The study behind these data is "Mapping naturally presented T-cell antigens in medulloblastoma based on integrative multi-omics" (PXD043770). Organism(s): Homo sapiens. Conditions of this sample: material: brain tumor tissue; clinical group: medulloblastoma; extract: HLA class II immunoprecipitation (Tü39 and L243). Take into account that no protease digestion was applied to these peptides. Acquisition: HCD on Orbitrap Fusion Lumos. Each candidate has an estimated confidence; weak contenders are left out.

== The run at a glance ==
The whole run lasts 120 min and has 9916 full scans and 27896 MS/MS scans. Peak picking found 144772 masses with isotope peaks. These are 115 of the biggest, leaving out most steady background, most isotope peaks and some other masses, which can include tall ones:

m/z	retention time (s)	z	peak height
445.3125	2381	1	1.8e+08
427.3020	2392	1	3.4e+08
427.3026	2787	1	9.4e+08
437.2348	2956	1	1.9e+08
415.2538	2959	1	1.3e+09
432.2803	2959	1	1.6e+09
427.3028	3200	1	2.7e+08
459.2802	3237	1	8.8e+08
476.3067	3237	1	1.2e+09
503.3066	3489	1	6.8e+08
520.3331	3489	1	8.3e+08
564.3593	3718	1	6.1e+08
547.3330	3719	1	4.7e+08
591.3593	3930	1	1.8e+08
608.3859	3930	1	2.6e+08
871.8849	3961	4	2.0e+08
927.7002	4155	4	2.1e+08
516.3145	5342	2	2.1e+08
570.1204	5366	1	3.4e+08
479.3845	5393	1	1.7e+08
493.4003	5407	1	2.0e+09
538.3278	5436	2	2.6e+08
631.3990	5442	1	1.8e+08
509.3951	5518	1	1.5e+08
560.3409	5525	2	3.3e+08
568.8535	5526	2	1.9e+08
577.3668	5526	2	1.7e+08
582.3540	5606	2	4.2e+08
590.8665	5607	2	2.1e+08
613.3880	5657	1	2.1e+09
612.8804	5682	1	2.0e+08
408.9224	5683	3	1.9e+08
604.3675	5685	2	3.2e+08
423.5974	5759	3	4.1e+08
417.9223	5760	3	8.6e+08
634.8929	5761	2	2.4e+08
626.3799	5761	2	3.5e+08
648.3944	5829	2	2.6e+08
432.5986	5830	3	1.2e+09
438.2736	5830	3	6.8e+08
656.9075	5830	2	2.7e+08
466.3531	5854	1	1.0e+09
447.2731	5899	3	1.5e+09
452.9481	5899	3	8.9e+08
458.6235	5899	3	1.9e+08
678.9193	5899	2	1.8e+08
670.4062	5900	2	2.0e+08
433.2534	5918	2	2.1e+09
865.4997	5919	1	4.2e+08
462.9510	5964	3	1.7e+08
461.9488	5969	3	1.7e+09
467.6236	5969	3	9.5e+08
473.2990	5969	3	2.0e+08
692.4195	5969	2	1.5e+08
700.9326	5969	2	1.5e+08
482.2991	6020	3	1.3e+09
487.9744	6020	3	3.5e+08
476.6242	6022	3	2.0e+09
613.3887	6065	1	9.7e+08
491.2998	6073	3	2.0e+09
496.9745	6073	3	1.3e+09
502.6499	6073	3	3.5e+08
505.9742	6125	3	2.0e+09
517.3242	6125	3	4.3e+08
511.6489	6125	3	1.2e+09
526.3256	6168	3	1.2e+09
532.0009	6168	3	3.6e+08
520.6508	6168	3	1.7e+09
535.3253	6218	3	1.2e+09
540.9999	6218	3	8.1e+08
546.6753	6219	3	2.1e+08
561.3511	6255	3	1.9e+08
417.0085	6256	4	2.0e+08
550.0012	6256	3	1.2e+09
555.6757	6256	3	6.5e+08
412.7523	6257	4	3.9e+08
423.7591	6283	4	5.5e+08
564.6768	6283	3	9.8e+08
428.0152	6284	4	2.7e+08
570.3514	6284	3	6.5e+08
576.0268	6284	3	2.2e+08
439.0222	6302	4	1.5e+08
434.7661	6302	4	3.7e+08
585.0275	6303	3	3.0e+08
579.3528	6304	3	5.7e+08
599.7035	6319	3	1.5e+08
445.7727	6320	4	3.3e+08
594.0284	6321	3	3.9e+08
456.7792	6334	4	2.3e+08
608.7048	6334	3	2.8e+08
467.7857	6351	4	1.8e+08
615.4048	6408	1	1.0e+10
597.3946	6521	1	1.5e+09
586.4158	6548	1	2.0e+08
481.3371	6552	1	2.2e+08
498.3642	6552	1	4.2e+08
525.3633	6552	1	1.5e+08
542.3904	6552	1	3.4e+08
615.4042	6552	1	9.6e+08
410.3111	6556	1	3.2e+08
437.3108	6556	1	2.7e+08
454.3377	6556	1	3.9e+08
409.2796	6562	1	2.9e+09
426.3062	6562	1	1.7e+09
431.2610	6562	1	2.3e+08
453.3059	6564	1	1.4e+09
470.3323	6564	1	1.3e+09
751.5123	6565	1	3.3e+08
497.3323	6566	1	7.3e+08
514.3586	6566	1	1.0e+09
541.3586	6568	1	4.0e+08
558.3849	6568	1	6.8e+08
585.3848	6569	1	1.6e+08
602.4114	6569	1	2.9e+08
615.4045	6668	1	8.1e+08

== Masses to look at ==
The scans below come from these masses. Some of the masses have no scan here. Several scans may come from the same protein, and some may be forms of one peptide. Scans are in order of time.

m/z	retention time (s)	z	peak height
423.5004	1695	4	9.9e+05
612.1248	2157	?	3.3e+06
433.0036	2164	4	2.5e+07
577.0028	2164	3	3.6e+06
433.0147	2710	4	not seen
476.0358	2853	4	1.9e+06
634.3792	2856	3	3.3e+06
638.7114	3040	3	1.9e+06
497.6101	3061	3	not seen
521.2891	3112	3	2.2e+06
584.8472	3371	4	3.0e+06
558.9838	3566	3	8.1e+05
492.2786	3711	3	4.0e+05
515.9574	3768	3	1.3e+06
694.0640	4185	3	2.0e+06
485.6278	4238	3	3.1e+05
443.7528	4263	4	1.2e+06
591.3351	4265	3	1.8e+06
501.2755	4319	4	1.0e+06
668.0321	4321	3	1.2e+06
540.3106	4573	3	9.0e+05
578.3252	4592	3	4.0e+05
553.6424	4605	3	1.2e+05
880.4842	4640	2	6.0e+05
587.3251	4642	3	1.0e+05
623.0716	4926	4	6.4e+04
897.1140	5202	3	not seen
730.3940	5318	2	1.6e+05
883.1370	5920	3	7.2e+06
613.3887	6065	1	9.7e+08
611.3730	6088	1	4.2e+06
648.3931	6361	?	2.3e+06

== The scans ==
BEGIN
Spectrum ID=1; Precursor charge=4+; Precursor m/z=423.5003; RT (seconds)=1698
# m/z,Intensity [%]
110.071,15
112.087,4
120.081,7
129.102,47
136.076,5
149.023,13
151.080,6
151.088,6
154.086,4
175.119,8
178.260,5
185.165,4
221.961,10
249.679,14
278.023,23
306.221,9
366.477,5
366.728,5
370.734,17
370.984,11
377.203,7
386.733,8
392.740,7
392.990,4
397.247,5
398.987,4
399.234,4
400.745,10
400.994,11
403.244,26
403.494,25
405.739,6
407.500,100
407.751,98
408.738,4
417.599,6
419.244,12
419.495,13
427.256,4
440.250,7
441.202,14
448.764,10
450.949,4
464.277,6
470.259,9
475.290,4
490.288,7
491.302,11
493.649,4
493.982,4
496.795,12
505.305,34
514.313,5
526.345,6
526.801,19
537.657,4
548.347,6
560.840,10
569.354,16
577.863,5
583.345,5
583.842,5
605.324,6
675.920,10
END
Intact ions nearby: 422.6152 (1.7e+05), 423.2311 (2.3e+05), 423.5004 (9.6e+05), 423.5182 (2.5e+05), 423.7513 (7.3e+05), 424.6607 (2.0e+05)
Peptide matches:
* M[Oxidation]RHLKIVYRRFR (0.99)
Source protein: Large ribosomal subunit protein eL37 (RPL37, P61927)
Assigned peaks:
- 110.07: H immonium
- 112.09: R-17 immonium
- 120.08: F immonium
- 136.08: Y immonium
- 175.12: y1
- 377.20: b3-64
- 399.23: y5(2+)
- 407.50: prec-64(4+)
- 407.75: prec-64(4+) M+1
- 417.60: y9(3+)
- 419.24: prec-17(4+)
- 419.50: prec-17(4+) M+1
- 440.25: y6-17(2+)
- 441.20: b3
- 448.76: y6(2+)
- 490.29: b4-64
- 496.80: y7-17(2+)
- 505.31: y7(2+)
- 560.84: y8-17(2+)
- 569.35: y8(2+)

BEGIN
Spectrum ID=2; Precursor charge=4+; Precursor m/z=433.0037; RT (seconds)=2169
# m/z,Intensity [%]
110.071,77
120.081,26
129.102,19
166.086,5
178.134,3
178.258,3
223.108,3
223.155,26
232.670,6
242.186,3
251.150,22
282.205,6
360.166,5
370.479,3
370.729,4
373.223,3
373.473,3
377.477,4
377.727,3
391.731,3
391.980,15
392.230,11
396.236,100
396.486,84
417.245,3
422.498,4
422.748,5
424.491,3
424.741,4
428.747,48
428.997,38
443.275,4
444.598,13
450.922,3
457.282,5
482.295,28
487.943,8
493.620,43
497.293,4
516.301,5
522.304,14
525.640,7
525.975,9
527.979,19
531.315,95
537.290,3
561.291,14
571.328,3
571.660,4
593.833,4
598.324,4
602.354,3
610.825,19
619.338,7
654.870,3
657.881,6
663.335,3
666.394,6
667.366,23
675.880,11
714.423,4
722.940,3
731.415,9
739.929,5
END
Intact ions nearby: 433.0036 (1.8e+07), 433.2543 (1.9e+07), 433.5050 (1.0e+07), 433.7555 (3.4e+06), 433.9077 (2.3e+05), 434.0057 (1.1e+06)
Peptide matches:
* HLKIVYRRFRHGF (0.99)
Source protein: Large ribosomal subunit protein eL37 (RPL37, P61927)
Assigned peaks:
- 110.07: H immonium
- 120.08: F immonium
- 166.09: y1
- 223.11: y2
- 223.16: a2
- 242.19: LK internal
- 251.15: b2
- 360.17: y3
- 428.75: prec-17(4+)
- 429.00: prec-17(4+) M+1
- 450.92: y10(3+)
- 457.28: b10(3+)
- 493.62: y11(3+)
- 531.32: y12(3+)
- 561.29: y8-17(2+)
- 610.83: y9-17(2+)
- 619.34: y9(2+)
- 663.34: y5
- 667.37: y10-17(2+)
- 675.88: y10(2+)
- 731.42: y11-17(2+)
- 739.93: y11(2+)

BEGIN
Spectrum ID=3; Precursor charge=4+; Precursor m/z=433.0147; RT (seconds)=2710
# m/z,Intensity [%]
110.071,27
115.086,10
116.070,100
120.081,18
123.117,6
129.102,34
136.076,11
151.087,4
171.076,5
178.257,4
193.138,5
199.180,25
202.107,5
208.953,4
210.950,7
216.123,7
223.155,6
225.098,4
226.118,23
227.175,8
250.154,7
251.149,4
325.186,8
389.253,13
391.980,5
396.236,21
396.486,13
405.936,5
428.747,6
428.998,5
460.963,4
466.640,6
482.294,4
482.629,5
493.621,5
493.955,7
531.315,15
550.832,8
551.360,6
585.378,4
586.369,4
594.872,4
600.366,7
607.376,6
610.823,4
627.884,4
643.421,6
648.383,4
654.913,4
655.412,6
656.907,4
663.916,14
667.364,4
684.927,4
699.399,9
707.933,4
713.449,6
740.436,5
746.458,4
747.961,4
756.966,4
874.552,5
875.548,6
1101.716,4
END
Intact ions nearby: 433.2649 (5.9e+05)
Peptide matches:
* LLVRYTKKVPQVSTP (0.99)
Source protein: Albumin (ALB, P02768)
Assigned peaks:
- 116.07: y1
- 136.08: Y immonium
- 199.18: a2
- 227.18: b2
- 325.19: VPQ internal
- 551.36: b9(2+)
- 654.91: b11-18(2+)
- 663.92: b11(2+)
- 713.45: b12(2+)
- 746.46: b6
- 747.96: b13-18(2+)
- 756.97: b13(2+)
- 874.55: b7
- 875.55: b7 M+1
- 1101.72: b9

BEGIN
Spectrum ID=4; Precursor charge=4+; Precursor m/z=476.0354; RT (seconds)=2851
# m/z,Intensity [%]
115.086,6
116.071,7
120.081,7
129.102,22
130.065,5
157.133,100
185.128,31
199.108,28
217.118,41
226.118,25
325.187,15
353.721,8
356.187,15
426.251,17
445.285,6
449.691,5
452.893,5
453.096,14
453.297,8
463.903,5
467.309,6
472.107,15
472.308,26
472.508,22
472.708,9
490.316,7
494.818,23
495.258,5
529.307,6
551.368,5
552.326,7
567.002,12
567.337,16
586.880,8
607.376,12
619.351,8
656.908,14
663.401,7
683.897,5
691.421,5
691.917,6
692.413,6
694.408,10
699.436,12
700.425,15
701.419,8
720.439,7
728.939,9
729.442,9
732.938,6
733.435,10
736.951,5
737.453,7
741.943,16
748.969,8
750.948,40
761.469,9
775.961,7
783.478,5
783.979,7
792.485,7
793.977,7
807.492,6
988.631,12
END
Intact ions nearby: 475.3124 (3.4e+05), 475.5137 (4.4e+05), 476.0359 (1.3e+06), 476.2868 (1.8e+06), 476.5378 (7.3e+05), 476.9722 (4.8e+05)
Peptide matches:
* ALLVRYTKKVPQVSTPT (0.90)
Source protein: Albumin (ALB, P02768)
Assigned peaks:
- 157.13: a2
- 185.13: b2
- 199.11: y2-18
- 217.12: y2
- 325.19: VPQ internal
- 586.88: b10(2+)
- 699.44: b12(2+)
- 748.97: b13(2+)
- 783.48: b14-18(2+)
- 783.98: b14-17(2+)
- 792.49: b14(2+)

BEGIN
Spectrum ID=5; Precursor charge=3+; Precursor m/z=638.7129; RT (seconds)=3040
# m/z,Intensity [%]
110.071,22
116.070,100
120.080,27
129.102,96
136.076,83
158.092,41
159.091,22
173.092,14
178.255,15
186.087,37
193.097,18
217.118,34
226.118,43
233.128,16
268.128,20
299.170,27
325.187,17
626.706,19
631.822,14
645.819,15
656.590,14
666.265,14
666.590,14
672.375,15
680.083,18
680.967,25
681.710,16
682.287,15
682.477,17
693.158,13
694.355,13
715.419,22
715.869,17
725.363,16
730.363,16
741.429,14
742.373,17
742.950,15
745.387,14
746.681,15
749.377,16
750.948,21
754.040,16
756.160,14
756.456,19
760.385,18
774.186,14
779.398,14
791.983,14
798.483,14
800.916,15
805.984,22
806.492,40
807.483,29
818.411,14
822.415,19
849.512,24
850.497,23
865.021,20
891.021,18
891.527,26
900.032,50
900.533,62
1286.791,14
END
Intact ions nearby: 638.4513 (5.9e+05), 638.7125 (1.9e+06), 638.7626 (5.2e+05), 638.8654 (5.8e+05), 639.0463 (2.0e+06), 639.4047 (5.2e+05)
Relative to scan 3, the neutral mass is about 185.09 Da heavier. Shared peaks include that scan's y1. Shifted by that mass, divided by the ion's charge: that scan's b9 to 1286.79 (b11 here), b11(2+) to 756.46 (b13(2+) here), b12(2+) to 805.98 (b14(2+) here), b13(2+) to 849.51 (b15(2+) here).
Peptide matches:
* NALLVRYTKKVPQVSTP (0.99)
Source protein: Albumin (ALB, P02768)
Assigned peaks:
- 116.07: y1
- 136.08: Y immonium
- 158.09: a2
- 186.09: b2
- 217.12: y2
- 299.17: b3
- 325.19: VPQ internal
- 756.46: b13(2+)
- 805.98: b14(2+)
- 806.49: b14(2+) M+1
- 849.51: b15(2+)
- 865.02: y15(2+)
- 891.02: b16-18(2+)
- 891.53: b16-18(2+) M+1
- 900.03: b16(2+)
- 900.53: y16(2+)
- 1286.79: b11

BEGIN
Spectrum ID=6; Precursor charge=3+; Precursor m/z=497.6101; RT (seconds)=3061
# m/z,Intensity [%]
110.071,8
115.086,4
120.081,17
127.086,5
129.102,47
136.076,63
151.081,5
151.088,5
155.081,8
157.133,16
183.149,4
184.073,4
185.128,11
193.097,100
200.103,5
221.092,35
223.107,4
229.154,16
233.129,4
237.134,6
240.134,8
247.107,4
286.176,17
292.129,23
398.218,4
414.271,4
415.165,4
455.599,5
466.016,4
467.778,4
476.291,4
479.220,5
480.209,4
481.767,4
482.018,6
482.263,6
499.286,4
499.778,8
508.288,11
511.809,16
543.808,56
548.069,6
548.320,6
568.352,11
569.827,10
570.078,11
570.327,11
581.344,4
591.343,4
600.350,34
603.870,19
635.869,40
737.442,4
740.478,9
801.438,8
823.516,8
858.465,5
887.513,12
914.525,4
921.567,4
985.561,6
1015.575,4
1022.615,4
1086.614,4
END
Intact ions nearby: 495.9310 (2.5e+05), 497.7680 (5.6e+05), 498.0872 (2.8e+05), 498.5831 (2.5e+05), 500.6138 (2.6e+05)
Peptide matches:
* GYALAQM[Oxidation]GRLKGPL (0.99)
Source protein: Complement C3 (C3, P01024)
Assigned peaks:
- 127.09: GP-28 internal
- 136.08: Y immonium
- 155.08: GP internal
- 157.13: AL-28 internal
- 185.13: AL internal
- 193.10: a2
- 200.10: AQ internal
- 221.09: b2
- 229.15: y2
- 286.18: y3
- 292.13: b3
- 414.27: y4
- 476.29: y9-64(2+)
- 499.78: y9-17(2+)
- 508.29: y9(2+)
- 511.81: y10-64(2+)
- 543.81: y10(2+)
- 568.35: y11-64(2+)
- 600.35: y11(2+)
- 603.87: y12-64(2+)
- 635.87: y12(2+)
- 740.48: y7
- 823.52: y8-64
- 887.51: y8
- 1015.58: y9
- 1022.62: y10-64
- 1086.61: y10

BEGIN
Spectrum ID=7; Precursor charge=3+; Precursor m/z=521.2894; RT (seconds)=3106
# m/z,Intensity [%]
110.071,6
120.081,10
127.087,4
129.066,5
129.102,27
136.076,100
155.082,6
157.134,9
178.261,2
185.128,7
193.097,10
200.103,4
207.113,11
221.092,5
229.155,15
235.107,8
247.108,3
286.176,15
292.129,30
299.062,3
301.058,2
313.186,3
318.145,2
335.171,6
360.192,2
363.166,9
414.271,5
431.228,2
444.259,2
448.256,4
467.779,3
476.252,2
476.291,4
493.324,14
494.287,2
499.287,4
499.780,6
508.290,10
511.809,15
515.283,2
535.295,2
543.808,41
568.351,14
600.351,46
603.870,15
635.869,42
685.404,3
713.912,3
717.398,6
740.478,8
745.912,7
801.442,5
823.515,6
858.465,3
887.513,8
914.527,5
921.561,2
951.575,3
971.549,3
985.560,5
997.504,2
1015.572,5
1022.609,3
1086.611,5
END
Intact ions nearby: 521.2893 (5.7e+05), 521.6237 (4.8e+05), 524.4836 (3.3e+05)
Compared with scan 6, this peptide measures about 71.04 Da heavier. Recurring here: scan 6's y7, y8, y9, y9(2+), y10, y10(2+), y11(2+) and y12(2+). Shifted by that mass: scan 6's b2 to 292.13 (b3 here), b3 to 363.17 (b4 here).
Peptide matches:
* AGYALAQM[Oxidation]GRLKGPL (0.99)
Source protein: Complement C3 (C3, P01024)
Assigned peaks:
- 127.09: GP-28 internal
- 129.07: b2
- 136.08: Y immonium
- 155.08: GP internal
- 157.13: AL-28 internal
- 185.13: AL internal
- 193.10: GY-28 internal
- 200.10: AQ internal
- 207.11: YA-28 internal
- 221.09: GY internal
- 229.16: y2
- 235.11: YA internal
- 286.18: y3
- 292.13: b3
- 313.19: LAQ internal
- 335.17: a4
- 363.17: b4
- 414.27: y4
- 444.26: y8(2+)
- 448.26: a5
- 476.25: b5
- 476.29: y9-64(2+)
- 499.78: y9-17(2+)
- 508.29: y9(2+)
- 511.81: y10-64(2+)
- 515.28: prec-18(3+)
- 535.30: y10-17(2+)
- 543.81: y10(2+)
- 568.35: y11-64(2+)
- 600.35: y11(2+)
- 603.87: y12-64(2+)
- 635.87: y12(2+)
- 685.40: y13-64(2+)
- 713.91: y14-64(2+)
- 717.40: y13(2+)
- 740.48: y7
- 745.91: y14(2+)
- 823.52: y8-64
- 887.51: y8
- 951.58: y9-64
- 1015.57: y9
- 1022.61: y10-64
- 1086.61: y10

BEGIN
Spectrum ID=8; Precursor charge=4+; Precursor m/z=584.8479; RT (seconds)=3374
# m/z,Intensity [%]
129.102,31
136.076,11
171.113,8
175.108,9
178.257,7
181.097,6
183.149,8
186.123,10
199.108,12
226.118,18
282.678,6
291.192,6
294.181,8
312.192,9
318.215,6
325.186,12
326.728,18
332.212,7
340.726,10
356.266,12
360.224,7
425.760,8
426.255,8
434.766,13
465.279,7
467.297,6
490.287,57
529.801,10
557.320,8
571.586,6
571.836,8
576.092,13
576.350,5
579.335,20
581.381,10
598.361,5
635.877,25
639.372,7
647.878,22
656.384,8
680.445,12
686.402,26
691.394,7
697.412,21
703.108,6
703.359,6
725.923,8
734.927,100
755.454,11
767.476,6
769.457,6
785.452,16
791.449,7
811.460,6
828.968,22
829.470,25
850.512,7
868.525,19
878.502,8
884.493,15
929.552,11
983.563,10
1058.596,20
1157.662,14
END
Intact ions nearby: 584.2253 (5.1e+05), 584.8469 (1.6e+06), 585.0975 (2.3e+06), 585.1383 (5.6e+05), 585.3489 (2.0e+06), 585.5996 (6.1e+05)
Peptide matches:
* KKVPQVSTPTLVEVSRNLGKVG (0.99)
Source protein: Albumin (ALB, P02768)
Assigned peaks:
- 129.10: b2(2+)
- 171.11: LG internal
- 175.11: y2
- 181.10: TP-18 internal
- 186.12: GK internal
- 199.11: TP internal
- 226.12: PQ internal
- 282.68: b5-17(2+)
- 291.19: b5(2+)
- 294.18: y6(2+)
- 312.19: PTL internal
- 325.19: VPQ internal
- 332.21: b6-17(2+)
- 340.73: b6(2+)
- 356.27: b3
- 360.22: y4
- 425.76: b8-18(2+)
- 426.26: b8-17(2+)
- 434.77: b8(2+)
- 465.28: y9(2+)
- 490.29: y14(3+)
- 529.80: y10(2+)
- 579.34: y11(2+)
- 581.38: b5
- 635.88: y12(2+)
- 639.37: PTLVEV internal
- 680.45: b6
- 686.40: y13(2+)
- 725.92: y14-18(2+)
- 734.93: y14(2+)
- 767.48: b7
- 785.45: y15(2+)
- 828.97: y16(2+)
- 829.47: y16(2+) M+1
- 850.51: b8-18
- 868.53: b8
- 878.50: y17(2+)
- 929.55: y9
- 1058.60: y10
- 1157.66: y11

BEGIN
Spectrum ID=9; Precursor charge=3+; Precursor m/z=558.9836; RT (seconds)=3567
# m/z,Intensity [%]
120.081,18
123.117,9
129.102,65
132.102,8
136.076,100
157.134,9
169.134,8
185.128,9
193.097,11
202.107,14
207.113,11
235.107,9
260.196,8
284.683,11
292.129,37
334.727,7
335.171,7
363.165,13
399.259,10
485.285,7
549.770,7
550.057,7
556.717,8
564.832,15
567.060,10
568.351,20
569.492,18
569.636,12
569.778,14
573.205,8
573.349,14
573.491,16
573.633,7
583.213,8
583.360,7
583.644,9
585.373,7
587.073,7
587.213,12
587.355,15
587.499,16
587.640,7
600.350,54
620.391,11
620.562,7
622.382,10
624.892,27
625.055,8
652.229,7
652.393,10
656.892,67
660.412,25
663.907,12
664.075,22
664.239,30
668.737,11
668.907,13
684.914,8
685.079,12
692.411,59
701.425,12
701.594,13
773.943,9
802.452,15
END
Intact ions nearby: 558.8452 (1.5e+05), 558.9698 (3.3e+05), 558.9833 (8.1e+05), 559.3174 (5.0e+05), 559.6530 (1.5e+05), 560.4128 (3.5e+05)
Compared with scan 7, this peptide measures about 113.08 Da heavier. Recurring here: scan 7's b3 and b4. Moved by the same mass, divided by the ion's charge: that scan's y3 to 399.26 (y4 here), y9(2+) to 564.83 (y10(2+) here), y10(2+) to 600.35 (y11(2+) here), y11(2+) to 656.89 (y12(2+) here), y12(2+) to 692.41 (y13(2+) here).
Peptide matches:
* AGYALAQM[Oxidation]GRLKGPLL (0.99)
Source protein: Complement C3 (C3, P01024)
Assigned peaks:
- 132.10: y1
- 136.08: Y immonium
- 292.13: b3
- 335.17: a4
- 363.17: b4
- 399.26: y4
- 564.83: y10(2+)
- 568.35: y11-64(2+)
- 600.35: y11(2+)
- 624.89: y12-64(2+)
- 656.89: y12(2+)
- 660.41: y13-64(2+)
- 692.41: y13(2+)
- 773.94: y14(2+)
- 802.45: y15(2+)

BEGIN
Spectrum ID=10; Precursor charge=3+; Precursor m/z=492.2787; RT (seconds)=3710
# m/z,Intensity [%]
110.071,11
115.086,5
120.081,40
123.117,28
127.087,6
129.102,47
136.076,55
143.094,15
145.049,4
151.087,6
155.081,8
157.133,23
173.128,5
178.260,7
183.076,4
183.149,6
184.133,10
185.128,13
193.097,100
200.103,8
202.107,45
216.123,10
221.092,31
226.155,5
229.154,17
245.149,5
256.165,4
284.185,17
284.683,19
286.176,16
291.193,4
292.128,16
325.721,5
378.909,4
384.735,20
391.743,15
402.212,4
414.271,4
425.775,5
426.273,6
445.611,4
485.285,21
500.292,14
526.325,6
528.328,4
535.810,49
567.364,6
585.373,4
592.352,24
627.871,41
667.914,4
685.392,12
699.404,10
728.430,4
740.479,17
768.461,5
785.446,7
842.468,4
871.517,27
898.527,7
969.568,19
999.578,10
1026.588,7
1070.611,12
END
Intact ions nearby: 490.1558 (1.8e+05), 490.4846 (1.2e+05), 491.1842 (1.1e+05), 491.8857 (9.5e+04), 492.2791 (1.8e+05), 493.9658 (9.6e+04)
Against scan 6, this peptide measures about 15.99 Da lighter. The peaks in common include that scan's b2, b3, y2, y3, y4 and y7. Moved by the same mass, divided by the ion's charge: that scan's y8 to 871.52, y9 to 999.58, y9(2+) to 500.29, y10 to 1070.61, y10(2+) to 535.81.
Peptide matches:
* GYALAQMGRLKGPL (0.99)
Source protein: Complement C3 (C3, P01024)
Assigned peaks:
- 127.09: GP-28 internal
- 136.08: Y immonium
- 155.08: GP internal
- 157.13: AL-28 internal
- 185.13: AL internal
- 193.10: a2
- 200.10: AQ internal
- 221.09: b2
- 229.15: y2
- 256.17: ALA internal
- 286.18: y3
- 292.13: b3
- 414.27: y4
- 500.29: y9(2+)
- 535.81: y10(2+)
- 592.35: y11(2+)
- 627.87: y12(2+)
- 740.48: y7
- 871.52: y8
- 999.58: y9
- 1070.61: y10

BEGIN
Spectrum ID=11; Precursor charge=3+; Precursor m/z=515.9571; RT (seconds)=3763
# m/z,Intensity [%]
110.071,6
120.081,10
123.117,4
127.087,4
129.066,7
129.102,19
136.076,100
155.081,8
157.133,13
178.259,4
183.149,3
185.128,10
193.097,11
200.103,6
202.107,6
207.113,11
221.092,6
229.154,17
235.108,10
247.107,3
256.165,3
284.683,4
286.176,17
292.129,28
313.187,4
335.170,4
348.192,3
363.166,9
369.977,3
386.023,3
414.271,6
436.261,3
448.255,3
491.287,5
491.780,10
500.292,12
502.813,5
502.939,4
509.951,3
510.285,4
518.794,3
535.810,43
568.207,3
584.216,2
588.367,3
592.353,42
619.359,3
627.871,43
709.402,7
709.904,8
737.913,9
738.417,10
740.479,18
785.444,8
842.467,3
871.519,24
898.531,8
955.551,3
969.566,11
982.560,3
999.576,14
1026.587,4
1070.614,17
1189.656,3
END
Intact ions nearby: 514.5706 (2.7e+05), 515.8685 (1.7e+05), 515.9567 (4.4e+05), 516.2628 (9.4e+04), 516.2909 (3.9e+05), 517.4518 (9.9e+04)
Relative to scan 7, the neutral mass is about 16.00 Da lighter. The peaks in common include scan 7's b2, b3, b4, y2, y3, y4 and y7. Shifted by that mass, divided by the ion's charge: that scan's y8 to 871.52, y8(2+) to 436.26, y9 to 999.58, y9(2+) to 500.29, y10 to 1070.61.
Peptide matches:
* AGYALAQMGRLKGPL (0.99)
Source protein: Complement C3 (C3, P01024)
Assigned peaks:
- 127.09: GP-28 internal
- 129.07: b2
- 136.08: Y immonium
- 155.08: GP internal
- 157.13: AL-28 internal
- 185.13: AL internal
- 193.10: GY-28 internal
- 200.10: AQ internal
- 207.11: YA-28 internal
- 221.09: GY internal
- 229.15: y2
- 235.11: YA internal
- 256.17: ALA internal
- 286.18: y3
- 292.13: b3
- 313.19: LAQ internal
- 335.17: a4
- 348.19: YAL internal
- 363.17: b4
- 414.27: y4
- 436.26: y8(2+)
- 491.78: y9-17(2+)
- 500.29: y9(2+)
- 509.95: prec-18(3+)
- 510.29: prec-17(3+)
- 535.81: y10(2+)
- 592.35: y11(2+)
- 619.36: y12-17(2+)
- 627.87: y12(2+)
- 709.40: y13(2+)
- 709.90: y13(2+) M+1
- 737.91: y14(2+)
- 738.42: y14(2+) M+1
- 740.48: y7
- 871.52: y8
- 999.58: y9
- 1070.61: y10

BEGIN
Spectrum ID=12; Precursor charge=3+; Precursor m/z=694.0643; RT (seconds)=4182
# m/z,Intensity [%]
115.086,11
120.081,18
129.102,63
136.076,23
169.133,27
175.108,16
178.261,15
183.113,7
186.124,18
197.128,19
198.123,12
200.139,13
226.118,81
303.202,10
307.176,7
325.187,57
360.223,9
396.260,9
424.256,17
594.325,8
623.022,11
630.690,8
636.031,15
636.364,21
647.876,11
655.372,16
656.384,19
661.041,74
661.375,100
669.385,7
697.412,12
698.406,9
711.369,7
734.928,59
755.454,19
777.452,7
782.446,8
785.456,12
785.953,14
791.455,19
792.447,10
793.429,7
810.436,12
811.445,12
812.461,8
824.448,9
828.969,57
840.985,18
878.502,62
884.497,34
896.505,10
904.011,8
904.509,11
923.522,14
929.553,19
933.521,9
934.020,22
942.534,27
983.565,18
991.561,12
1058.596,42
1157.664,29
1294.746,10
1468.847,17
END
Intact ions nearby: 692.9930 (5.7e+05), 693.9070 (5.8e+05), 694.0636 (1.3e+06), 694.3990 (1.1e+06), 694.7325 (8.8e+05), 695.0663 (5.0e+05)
Against scan 8, the neutral mass is about 256.19 Da lighter. The peaks in common include that scan's y4, y9, y10, y11, y14(2+), y15(2+), y16(2+) and y17(2+). Moved by the same mass: scan 8's b5 to 325.19 (b3 here), b6 to 424.26 (b4 here).
Peptide matches:
* VPQVSTPTLVEVSRNLGKVG (0.99)
Source protein: Albumin (ALB, P02768)
Assigned peaks:
- 169.13: a2
- 175.11: y2
- 186.12: GK internal
- 197.13: b2
- 198.12: PQ-28 internal
- 226.12: PQ internal
- 303.20: y3
- 307.18: b3-18
- 325.19: b3
- 360.22: y4
- 396.26: a4
- 424.26: b4
- 594.33: b6-18
- 661.04: y19(3+)
- 661.38: y19(3+) M+1
- 734.93: y14(2+)
- 782.45: a8
- 785.46: y15(2+)
- 785.95: y15(2+) M+1
- 810.44: b8
- 811.45: b8 M+1
- 828.97: y16(2+)
- 878.50: y17(2+)
- 923.52: b9
- 929.55: y9
- 933.52: y18-18(2+)
- 934.02: y18-17(2+)
- 942.53: y18(2+)
- 1058.60: y10
- 1157.66: y11
- 1468.85: y14

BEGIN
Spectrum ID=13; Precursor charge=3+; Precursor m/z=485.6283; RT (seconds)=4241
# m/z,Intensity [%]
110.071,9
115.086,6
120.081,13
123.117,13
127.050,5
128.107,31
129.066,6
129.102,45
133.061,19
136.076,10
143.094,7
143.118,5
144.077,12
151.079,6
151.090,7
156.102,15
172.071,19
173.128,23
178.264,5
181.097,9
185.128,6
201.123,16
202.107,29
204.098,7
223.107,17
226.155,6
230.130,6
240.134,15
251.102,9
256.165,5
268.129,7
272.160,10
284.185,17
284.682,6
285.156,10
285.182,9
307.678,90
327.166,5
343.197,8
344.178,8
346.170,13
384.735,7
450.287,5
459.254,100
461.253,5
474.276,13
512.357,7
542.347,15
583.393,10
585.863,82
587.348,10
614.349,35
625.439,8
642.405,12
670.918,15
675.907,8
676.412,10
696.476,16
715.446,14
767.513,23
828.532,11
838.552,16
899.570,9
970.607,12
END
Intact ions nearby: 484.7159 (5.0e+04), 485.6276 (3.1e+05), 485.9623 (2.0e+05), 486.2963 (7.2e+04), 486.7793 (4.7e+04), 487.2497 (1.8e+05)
Peptide matches:
* NGLSLAALKKALAAGG (0.99)
Source protein: Histone H1.5 (H1-5, P16401)
Assigned peaks:
- 133.06: y2
- 144.08: a2
- 172.07: b2
- 204.10: y3
- 256.17: LAA internal
- 268.13: b3-17
- 272.16: SLA internal
- 285.16: b3
- 343.20: SLAA internal
- 450.29: y10(2+)
- 459.25: y6
- 542.35: y12(2+)
- 585.86: y13(2+)
- 587.35: y7
- 642.41: y14(2+)
- 670.92: y15(2+)
- 715.45: y8
- 828.53: y9
- 899.57: y10
- 970.61: y11

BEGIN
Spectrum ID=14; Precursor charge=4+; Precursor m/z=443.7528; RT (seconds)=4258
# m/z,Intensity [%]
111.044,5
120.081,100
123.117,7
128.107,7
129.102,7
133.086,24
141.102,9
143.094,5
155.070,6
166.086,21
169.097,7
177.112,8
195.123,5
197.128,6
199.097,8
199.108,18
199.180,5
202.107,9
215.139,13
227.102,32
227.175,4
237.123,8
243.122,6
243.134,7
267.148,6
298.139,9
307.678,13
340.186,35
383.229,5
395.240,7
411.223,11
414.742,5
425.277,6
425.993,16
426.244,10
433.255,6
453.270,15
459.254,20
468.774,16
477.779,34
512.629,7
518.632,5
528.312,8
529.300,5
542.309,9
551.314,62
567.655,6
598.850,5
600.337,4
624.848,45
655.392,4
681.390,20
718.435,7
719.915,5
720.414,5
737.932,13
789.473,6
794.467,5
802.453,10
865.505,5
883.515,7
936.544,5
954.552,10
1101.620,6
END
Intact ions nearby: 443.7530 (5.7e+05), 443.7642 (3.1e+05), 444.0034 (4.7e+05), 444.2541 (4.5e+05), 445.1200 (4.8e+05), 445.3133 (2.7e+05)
Peptide matches:
* APELLFFAKRYKAAF (0.99)
Source protein: Albumin (ALB, P02768)
Assigned peaks:
- 120.08: F immonium
- 141.10: a2
- 166.09: y1
- 169.10: b2
- 199.11: PE-28 internal
- 199.18: LL-28 internal
- 215.14: EL-28 internal
- 227.10: PE internal
- 227.18: LL internal
- 237.12: y2
- 243.13: EL internal
- 298.14: b3
- 340.19: PEL internal
- 383.23: a4
- 411.22: b4
- 425.99: y14(4+)
- 426.24: y14(4+) M+1
- 453.27: PELL internal
- 477.78: y8(2+)
- 512.63: b13(3+)
- 551.31: y9(2+)
- 567.66: y14(3+)
- 600.34: PELLF internal
- 624.85: y10(2+)
- 681.39: y11(2+)
- 737.93: y12(2+)
- 802.45: y13(2+)
- 883.52: y7
- 954.55: y8
- 1101.62: y9

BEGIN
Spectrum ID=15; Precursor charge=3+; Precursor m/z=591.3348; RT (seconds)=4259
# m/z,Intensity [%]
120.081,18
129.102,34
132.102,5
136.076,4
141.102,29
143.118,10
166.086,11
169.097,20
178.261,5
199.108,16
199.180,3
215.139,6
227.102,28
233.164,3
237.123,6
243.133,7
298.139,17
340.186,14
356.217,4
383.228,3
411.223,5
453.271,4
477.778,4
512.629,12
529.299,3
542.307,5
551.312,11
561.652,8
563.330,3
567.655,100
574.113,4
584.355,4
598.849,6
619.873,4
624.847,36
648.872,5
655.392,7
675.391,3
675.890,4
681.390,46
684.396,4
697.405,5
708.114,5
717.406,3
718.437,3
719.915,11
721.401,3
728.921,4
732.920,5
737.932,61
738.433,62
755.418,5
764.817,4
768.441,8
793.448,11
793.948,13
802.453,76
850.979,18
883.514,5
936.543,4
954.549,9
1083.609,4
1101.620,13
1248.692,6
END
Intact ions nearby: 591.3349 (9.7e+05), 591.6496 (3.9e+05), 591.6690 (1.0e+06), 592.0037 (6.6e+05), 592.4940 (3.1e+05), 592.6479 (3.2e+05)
Same neutral mass as scan 14, at another charge and at about the same time. The peaks in common include that scan's y8(2+), y9, y9(2+), y10(2+), y11(2+), y12(2+), y13(2+) and y14(3+).
Peptide matches:
* APELLFFAKRYKAAF (0.99)
Source protein: Albumin (ALB, P02768)
Assigned peaks:
- 120.08: F immonium
- 136.08: Y immonium
- 141.10: a2
- 166.09: y1
- 169.10: b2
- 199.11: PE-28 internal
- 215.14: EL-28 internal
- 227.10: PE internal
- 237.12: y2
- 243.13: EL internal
- 298.14: b3
- 340.19: PEL internal
- 356.22: ELL internal
- 383.23: a4
- 411.22: b4
- 453.27: PELL internal
- 477.78: y8(2+)
- 551.31: y9(2+)
- 567.66: y14(3+)
- 624.85: y10(2+)
- 681.39: y11(2+)
- 732.92: b12(2+)
- 737.93: y12(2+)
- 738.43: y12(2+) M+1
- 755.42: y6
- 768.44: b13(2+)
- 793.45: y13-18(2+)
- 793.95: y13-18(2+) M+1
- 802.45: y13(2+)
- 850.98: y14(2+)
- 883.51: y7
- 954.55: y8
- 1101.62: y9
- 1248.69: y10

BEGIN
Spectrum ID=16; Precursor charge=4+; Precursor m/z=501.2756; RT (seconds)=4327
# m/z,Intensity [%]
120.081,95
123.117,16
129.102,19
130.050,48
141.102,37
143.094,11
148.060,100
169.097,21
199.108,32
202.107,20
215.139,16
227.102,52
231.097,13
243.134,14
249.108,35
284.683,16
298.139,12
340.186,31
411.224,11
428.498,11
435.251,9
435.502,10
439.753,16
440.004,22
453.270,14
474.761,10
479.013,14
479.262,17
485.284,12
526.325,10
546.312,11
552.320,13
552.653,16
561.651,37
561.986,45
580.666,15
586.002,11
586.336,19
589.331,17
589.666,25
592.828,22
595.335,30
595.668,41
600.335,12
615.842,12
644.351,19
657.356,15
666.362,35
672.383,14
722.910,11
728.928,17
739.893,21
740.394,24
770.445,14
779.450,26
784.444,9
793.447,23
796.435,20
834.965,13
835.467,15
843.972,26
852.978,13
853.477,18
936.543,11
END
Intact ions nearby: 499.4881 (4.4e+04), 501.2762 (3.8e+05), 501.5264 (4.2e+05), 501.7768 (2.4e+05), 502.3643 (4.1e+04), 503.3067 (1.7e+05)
Against scan 15, this peptide measures about 230.09 Da heavier. The peaks in common include scan 15's b2, b3 and b4. Shifted by that mass, divided by the ion's charge: that scan's y8(2+) to 592.83 (y10(2+) here), y9(2+) to 666.36 (y11(2+) here), y10(2+) to 739.89 (y12(2+) here), y11(2+) to 796.44 (y13(2+) here), y12(2+) to 852.98 (y14(2+) here).
Peptide matches:
* APELLFFAKRYKAAFTE (0.99)
Source protein: Albumin (ALB, P02768)
Assigned peaks:
- 120.08: F immonium
- 130.05: y1-18
- 141.10: a2
- 148.06: y1
- 169.10: b2
- 231.10: y2-18
- 249.11: y2
- 298.14: b3
- 340.19: PEL internal
- 411.22: b4
- 453.27: PELL internal
- 479.26: LFFA internal
- 592.83: y10(2+)
- 600.34: PELLF internal
- 644.35: y16(3+)
- 657.36: y11-18(2+)
- 666.36: y11(2+)
- 739.89: y12(2+)
- 740.39: y12(2+) M+1
- 796.44: y13(2+)
- 843.97: y14-18(2+)
- 852.98: y14(2+)
- 853.48: y14(2+) M+1

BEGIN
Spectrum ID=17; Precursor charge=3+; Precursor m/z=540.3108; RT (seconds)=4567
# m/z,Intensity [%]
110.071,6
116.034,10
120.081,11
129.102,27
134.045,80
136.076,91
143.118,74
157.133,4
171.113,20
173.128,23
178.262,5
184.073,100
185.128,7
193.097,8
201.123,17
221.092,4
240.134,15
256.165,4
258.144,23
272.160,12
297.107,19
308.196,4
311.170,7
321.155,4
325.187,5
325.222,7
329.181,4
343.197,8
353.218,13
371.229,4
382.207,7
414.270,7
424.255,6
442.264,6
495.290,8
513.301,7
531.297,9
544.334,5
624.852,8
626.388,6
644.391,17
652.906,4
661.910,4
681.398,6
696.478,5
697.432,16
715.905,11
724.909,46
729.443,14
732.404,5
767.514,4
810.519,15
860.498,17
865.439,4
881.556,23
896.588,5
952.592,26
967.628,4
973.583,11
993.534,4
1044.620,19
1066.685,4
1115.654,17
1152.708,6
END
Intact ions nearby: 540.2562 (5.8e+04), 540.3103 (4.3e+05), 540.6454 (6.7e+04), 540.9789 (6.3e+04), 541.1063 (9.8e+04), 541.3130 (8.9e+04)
Peptide matches:
* GLSLAALKKALAAGGYD (0.99)
Source protein: Histone H1.5 (H1-5, P16401)
Assigned peaks:
- 116.03: y1-18
- 134.05: y1
- 136.08: Y immonium
- 143.12: a2
- 157.13: LA-28 internal
- 171.11: b2
- 173.13: LS-28 internal
- 185.13: LA internal
- 193.10: GY-28 internal
- 201.12: LS internal
- 221.09: GY internal
- 240.13: b3-18
- 256.17: LAA internal
- 258.14: b3
- 272.16: SLA internal
- 297.11: y2
- 343.20: SLAA internal
- 353.22: b4-18
- 371.23: b4
- 414.27: a5
- 424.26: b5-18
- 442.26: b5
- 495.29: b6-18
- 513.30: b6
- 624.85: y13(2+)
- 626.39: b7
- 652.91: b15-18(2+)
- 661.91: b15(2+)
- 681.40: y14(2+)
- 715.91: y15-18(2+)
- 724.91: y15(2+)
- 865.44: y9
- 993.53: y10

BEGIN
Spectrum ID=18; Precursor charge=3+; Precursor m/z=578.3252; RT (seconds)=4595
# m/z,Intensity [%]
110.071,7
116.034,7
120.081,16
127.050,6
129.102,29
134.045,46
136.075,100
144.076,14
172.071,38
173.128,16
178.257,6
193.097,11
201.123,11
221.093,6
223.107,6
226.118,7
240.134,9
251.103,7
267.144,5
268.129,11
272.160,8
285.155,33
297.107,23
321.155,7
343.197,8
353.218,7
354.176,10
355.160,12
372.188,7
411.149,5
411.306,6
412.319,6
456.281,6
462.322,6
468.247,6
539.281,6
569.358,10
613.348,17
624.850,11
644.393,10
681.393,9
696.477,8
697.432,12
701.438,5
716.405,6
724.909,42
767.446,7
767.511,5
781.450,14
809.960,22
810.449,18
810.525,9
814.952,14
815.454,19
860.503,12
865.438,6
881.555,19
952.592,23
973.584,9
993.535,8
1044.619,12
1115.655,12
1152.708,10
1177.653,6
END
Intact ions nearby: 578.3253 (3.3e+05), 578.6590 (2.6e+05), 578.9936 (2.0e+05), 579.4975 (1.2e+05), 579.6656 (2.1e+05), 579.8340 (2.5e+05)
Compared with scan 17, this peptide measures about 114.04 Da heavier. The peaks in common include that scan's y1, y2, y9, y10, y13(2+), y14(2+) and y15(2+). Moved by the same mass: scan 17's b2 to 285.16 (b3 here), b3 to 372.19 (b4 here).
Peptide matches:
* NGLSLAALKKALAAGGYD (0.99)
Source protein: Histone H1.5 (H1-5, P16401)
Assigned peaks:
- 116.03: y1-18
- 134.05: y1
- 136.08: Y immonium
- 144.08: a2
- 172.07: b2
- 173.13: LS-28 internal
- 193.10: GY-28 internal
- 201.12: LS internal
- 221.09: GY internal
- 267.14: b3-18
- 268.13: b3-17
- 272.16: SLA internal
- 285.16: b3
- 297.11: y2
- 343.20: SLAA internal
- 354.18: b4-18
- 355.16: b4-17
- 372.19: b4
- 411.15: y4
- 468.25: b5-17
- 539.28: b6-17
- 624.85: y13(2+)
- 681.39: y14(2+)
- 724.91: y15(2+)
- 781.45: y16(2+)
- 809.96: y17(2+)
- 865.44: y9
- 993.54: y10
- 1177.65: y12

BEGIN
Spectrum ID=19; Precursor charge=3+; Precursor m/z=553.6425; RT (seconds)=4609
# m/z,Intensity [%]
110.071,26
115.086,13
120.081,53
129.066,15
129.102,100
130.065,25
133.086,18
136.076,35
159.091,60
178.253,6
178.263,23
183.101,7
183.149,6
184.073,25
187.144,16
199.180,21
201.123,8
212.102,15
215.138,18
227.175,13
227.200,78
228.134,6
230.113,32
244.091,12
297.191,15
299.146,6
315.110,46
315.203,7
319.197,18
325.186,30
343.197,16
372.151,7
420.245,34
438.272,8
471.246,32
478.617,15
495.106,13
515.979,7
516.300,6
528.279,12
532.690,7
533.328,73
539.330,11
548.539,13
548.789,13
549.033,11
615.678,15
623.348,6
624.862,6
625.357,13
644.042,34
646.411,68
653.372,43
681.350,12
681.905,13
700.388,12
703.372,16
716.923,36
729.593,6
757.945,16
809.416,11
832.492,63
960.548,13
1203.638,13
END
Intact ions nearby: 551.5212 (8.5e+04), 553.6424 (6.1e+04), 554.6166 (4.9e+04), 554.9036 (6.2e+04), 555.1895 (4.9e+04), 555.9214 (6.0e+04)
Peptide matches:
* GATLINEQWLLTTAK (0.99)
Source protein: Haptoglobin (HP, P00738) (or a close relative)
Assigned peaks:
- 129.07: b2
- 129.10: y1-18
- 159.09: W immonium
- 201.12: y2-17
- 212.10: b3-18
- 230.11: b3
- 315.20: a4
- 319.20: y3
- 325.19: b4-18
- 343.20: b4
- 372.15: NEQ internal
- 420.25: y4
- 438.27: b5-18
- 516.30: y5-17
- 533.33: y5
- 646.41: y6
- 681.35: b7-18
- 809.42: b8-18
- 832.49: y7
- 960.55: y8
- 1203.64: y10

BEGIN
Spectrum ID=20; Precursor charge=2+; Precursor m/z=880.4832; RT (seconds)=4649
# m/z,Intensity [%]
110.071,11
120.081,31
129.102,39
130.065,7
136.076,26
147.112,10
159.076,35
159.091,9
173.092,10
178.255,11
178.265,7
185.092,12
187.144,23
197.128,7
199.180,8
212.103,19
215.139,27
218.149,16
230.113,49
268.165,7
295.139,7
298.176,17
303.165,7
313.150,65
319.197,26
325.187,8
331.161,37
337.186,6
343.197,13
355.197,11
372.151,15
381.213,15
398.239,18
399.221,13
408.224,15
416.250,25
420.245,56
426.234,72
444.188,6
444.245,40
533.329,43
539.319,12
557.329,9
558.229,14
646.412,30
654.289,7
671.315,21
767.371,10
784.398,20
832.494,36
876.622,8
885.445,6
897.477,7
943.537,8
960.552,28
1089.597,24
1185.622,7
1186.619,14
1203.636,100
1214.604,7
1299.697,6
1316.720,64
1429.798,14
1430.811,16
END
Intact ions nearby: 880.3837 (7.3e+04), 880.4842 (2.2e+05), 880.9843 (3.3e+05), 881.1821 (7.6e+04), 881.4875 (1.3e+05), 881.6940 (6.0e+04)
Against scan 19, the neutral mass is about 101.05 Da heavier. The peaks in common include that scan's y3, y4, y5, y6, y7, y8 and y10. Shifted by that mass: that scan's b2 to 230.11 (b3 here), b3 to 331.16 (b4 here), b4 to 444.25 (b5 here).
Peptide matches:
* TGATLINEQWLLTTAK (0.99)
Source protein: Haptoglobin (HP, P00738) (or a close relative)
Assigned peaks:
- 129.10: y1-18
- 147.11: y1
- 159.08: b2
- 159.09: W immonium
- 173.09: AT internal
- 187.14: TL-28 internal
- 197.13: TL-18 internal
- 212.10: b3-18
- 215.14: TL internal
- 218.15: y2
- 230.11: b3
- 303.17: a4
- 313.15: b4-18
- 319.20: y3
- 331.16: b4
- 343.20: GATL internal
- 372.15: NEQ internal
- 416.25: a5
- 420.25: y4
- 426.23: b5-18
- 444.19: EQW internal
- 444.25: b5
- 533.33: y5
- 539.32: b6-18
- 557.33: b6
- 558.23: NEQW internal
- 646.41: y6
- 832.49: y7
- 960.55: y8
- 1089.60: y9
- 1185.62: y10-18
- 1186.62: y10-17
- 1203.64: y10
- 1299.70: y11-17
- 1316.72: y11
- 1429.80: y12
- 1430.81: y12 M+1

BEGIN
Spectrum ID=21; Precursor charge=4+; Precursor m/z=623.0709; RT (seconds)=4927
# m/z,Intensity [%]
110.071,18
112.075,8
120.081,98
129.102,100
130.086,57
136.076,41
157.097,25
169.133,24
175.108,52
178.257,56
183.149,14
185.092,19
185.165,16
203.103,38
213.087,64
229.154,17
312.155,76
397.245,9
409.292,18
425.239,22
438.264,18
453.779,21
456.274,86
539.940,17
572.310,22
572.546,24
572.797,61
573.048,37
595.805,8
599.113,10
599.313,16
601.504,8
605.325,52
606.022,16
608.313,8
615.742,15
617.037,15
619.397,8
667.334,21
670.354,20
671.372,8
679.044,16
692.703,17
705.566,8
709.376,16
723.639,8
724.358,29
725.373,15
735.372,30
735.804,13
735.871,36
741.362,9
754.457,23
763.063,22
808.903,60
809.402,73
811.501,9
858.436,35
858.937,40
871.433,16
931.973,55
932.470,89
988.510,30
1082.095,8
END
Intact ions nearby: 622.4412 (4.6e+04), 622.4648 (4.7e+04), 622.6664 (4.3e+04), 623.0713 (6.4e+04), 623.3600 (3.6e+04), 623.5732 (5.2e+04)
Peptide matches:
* TTPDVIFVFGFRTHFGGGKTTGF (0.90)
Source protein: Small ribosomal subunit protein eS24 (RPS24, P62847)
Assigned peaks:
- 110.07: H immonium
- 120.08: F immonium
- 175.11: a2
- 185.09: b2-18
- 203.10: b2
- 312.16: PDV internal
- 425.24: PDVI internal
- 572.31: PDVIF internal
- 572.55: y21(4+)
- 572.80: y21(4+) M+1
- 573.05: y21(4+) M+2
- 608.31: b16(3+)
- 667.33: y7
- 671.37: PDVIFV internal
- 724.36: y8
- 735.37: y14(2+)
- 735.87: y14(2+) M+1
- 763.06: y21(3+)
- 808.90: y15(2+)
- 809.40: y15(2+) M+1
- 858.44: y16(2+)
- 858.94: y16(2+) M+1
- 871.43: y9
- 931.97: y17(2+)
- 932.47: y17(2+) M+1
- 988.51: y18(2+)

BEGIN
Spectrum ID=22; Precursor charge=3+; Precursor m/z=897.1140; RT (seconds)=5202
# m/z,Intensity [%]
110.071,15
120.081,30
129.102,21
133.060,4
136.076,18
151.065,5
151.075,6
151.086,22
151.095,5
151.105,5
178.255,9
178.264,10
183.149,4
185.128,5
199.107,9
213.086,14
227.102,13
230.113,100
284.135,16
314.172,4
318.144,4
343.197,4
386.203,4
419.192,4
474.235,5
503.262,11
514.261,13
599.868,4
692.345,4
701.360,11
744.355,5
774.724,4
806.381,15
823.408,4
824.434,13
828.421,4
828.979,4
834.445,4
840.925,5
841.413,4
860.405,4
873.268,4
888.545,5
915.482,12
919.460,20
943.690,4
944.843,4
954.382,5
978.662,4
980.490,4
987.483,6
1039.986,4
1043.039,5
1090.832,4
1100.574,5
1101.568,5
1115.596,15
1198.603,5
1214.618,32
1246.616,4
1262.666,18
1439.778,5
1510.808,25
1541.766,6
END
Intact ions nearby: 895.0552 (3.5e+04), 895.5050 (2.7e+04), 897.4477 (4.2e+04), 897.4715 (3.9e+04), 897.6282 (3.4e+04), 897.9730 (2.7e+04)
Peptide matches:
* [Acetyl]-SKQQPTQFINPETPGYVGFANLPN (0.90)
Source protein: Septin-2 (SEPTIN2, Q15019)
Assigned peaks:
- 120.08: F immonium
- 133.06: y1
- 136.08: Y immonium
- 213.09: y2-17
- 230.11: y2
- 318.14: PGY internal
- 343.20: y3
- 386.20: b3
- 419.19: TPGY internal
- 474.24: PTQF internal
- 503.26: QFIN internal
- 514.26: b4
- 701.36: PTQFIN internal
- 987.48: b8
- 1100.57: b9
- 1101.57: b9 M+1
- 1214.62: b10
- 1541.77: b13

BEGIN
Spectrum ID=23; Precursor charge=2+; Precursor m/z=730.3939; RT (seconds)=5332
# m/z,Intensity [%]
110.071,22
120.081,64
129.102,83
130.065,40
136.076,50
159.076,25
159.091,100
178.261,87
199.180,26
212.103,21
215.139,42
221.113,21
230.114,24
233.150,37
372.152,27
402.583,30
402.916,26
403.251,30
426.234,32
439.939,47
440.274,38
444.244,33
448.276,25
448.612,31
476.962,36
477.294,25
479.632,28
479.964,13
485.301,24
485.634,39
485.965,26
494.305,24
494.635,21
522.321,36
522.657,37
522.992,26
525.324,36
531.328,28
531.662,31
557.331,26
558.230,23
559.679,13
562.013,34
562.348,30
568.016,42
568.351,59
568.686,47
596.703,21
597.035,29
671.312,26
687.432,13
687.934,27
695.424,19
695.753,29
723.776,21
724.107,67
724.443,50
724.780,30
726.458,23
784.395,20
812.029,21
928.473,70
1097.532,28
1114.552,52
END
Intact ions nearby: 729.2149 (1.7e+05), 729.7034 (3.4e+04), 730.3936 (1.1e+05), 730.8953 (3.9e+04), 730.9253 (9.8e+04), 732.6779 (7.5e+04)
Relative to scan 20, the neutral mass is about 300.18 Da lighter. The peaks in common include that scan's b2, b3, b5 and b6. Moved by the same mass: that scan's y5 to 233.15 (y2 here).
Peptide matches:
* TGATLINEQWLLT (0.98)
Source protein: Haptoglobin (HP, P00738) (or a close relative)
Assigned peaks:
- 159.08: b2
- 159.09: W immonium
- 212.10: b3-18
- 215.14: y2-18
- 230.11: b3
- 233.15: y2
- 372.15: NEQ internal
- 426.23: b5-18
- 444.24: b5
- 557.33: b6
- 558.23: NEQW internal
- 928.47: b9
- 1097.53: b10-17
- 1114.55: b10

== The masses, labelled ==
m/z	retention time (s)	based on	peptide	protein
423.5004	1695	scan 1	M[Oxidation]RHLKIVYRRFR	RPL37
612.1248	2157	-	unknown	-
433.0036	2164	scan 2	HLKIVYRRFRHGF	RPL37
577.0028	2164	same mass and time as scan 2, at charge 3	HLKIVYRRFRHGF	RPL37
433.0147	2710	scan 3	LLVRYTKKVPQVSTP	ALB
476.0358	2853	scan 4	ALLVRYTKKVPQVSTPT	ALB
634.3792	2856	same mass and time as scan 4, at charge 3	ALLVRYTKKVPQVSTPT	ALB
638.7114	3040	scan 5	NALLVRYTKKVPQVSTP	ALB
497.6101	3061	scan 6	GYALAQM[Oxidation]GRLKGPL	C3
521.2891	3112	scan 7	AGYALAQM[Oxidation]GRLKGPL	C3
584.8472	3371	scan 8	KKVPQVSTPTLVEVSRNLGKVG	ALB
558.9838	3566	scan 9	AGYALAQM[Oxidation]GRLKGPLL	C3
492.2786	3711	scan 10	GYALAQMGRLKGPL	C3
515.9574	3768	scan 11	AGYALAQMGRLKGPL	C3
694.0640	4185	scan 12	VPQVSTPTLVEVSRNLGKVG	ALB
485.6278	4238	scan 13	NGLSLAALKKALAAGG	H1-5
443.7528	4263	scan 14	APELLFFAKRYKAAF	ALB
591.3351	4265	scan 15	APELLFFAKRYKAAF	ALB
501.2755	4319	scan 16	APELLFFAKRYKAAFTE	ALB
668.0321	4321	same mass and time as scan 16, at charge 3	APELLFFAKRYKAAFTE	ALB
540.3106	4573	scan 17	GLSLAALKKALAAGGYD	H1-5
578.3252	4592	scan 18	NGLSLAALKKALAAGGYD	H1-5
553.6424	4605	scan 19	GATLINEQWLLTTAK	HP (or a close relative)
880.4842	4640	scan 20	TGATLINEQWLLTTAK	HP (or a close relative)
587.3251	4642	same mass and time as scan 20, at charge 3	TGATLINEQWLLTTAK	HP (or a close relative)
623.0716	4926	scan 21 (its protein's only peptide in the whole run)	TTPDVIFVFGFRTHFGGGKTTGF	RPS24 (rests on one peptide)
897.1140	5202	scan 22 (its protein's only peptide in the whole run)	[Acetyl]-SKQQPTQFINPETPGYVGFANLPN	SEPTIN2 (rests on one peptide)
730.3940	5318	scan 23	TGATLINEQWLLT	HP (or a close relative)
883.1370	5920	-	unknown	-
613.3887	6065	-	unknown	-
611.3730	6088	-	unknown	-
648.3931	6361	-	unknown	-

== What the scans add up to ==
- Scans 1 and 2: 2 peptides of Large ribosomal subunit protein eL37 (RPL37, P61927). These scans cover residues 64-78 of its 97 residues.
- Scans 3, 4, 5, 8, 12, 14, 15 and 16: 7 peptides of Albumin (ALB, P02768). These scans cover residues 175-191 and 429-458 of its 609 residues.
- Scans 6, 7, 9, 10 and 11: 3 peptides of Complement C3 (C3, P01024). These scans cover residues 1192-1207 of its 1663 residues.
- Scans 13, 17 and 18: 3 peptides of Histone H1.5 (H1-5, P16401). These scans cover residues 58-75 of its 226 residues.
- Scans 19, 20 and 23: 3 peptides of Haptoglobin (HP, P00738). These scans cover residues 187-202 of its 406 residues. Each could also come from a close relative.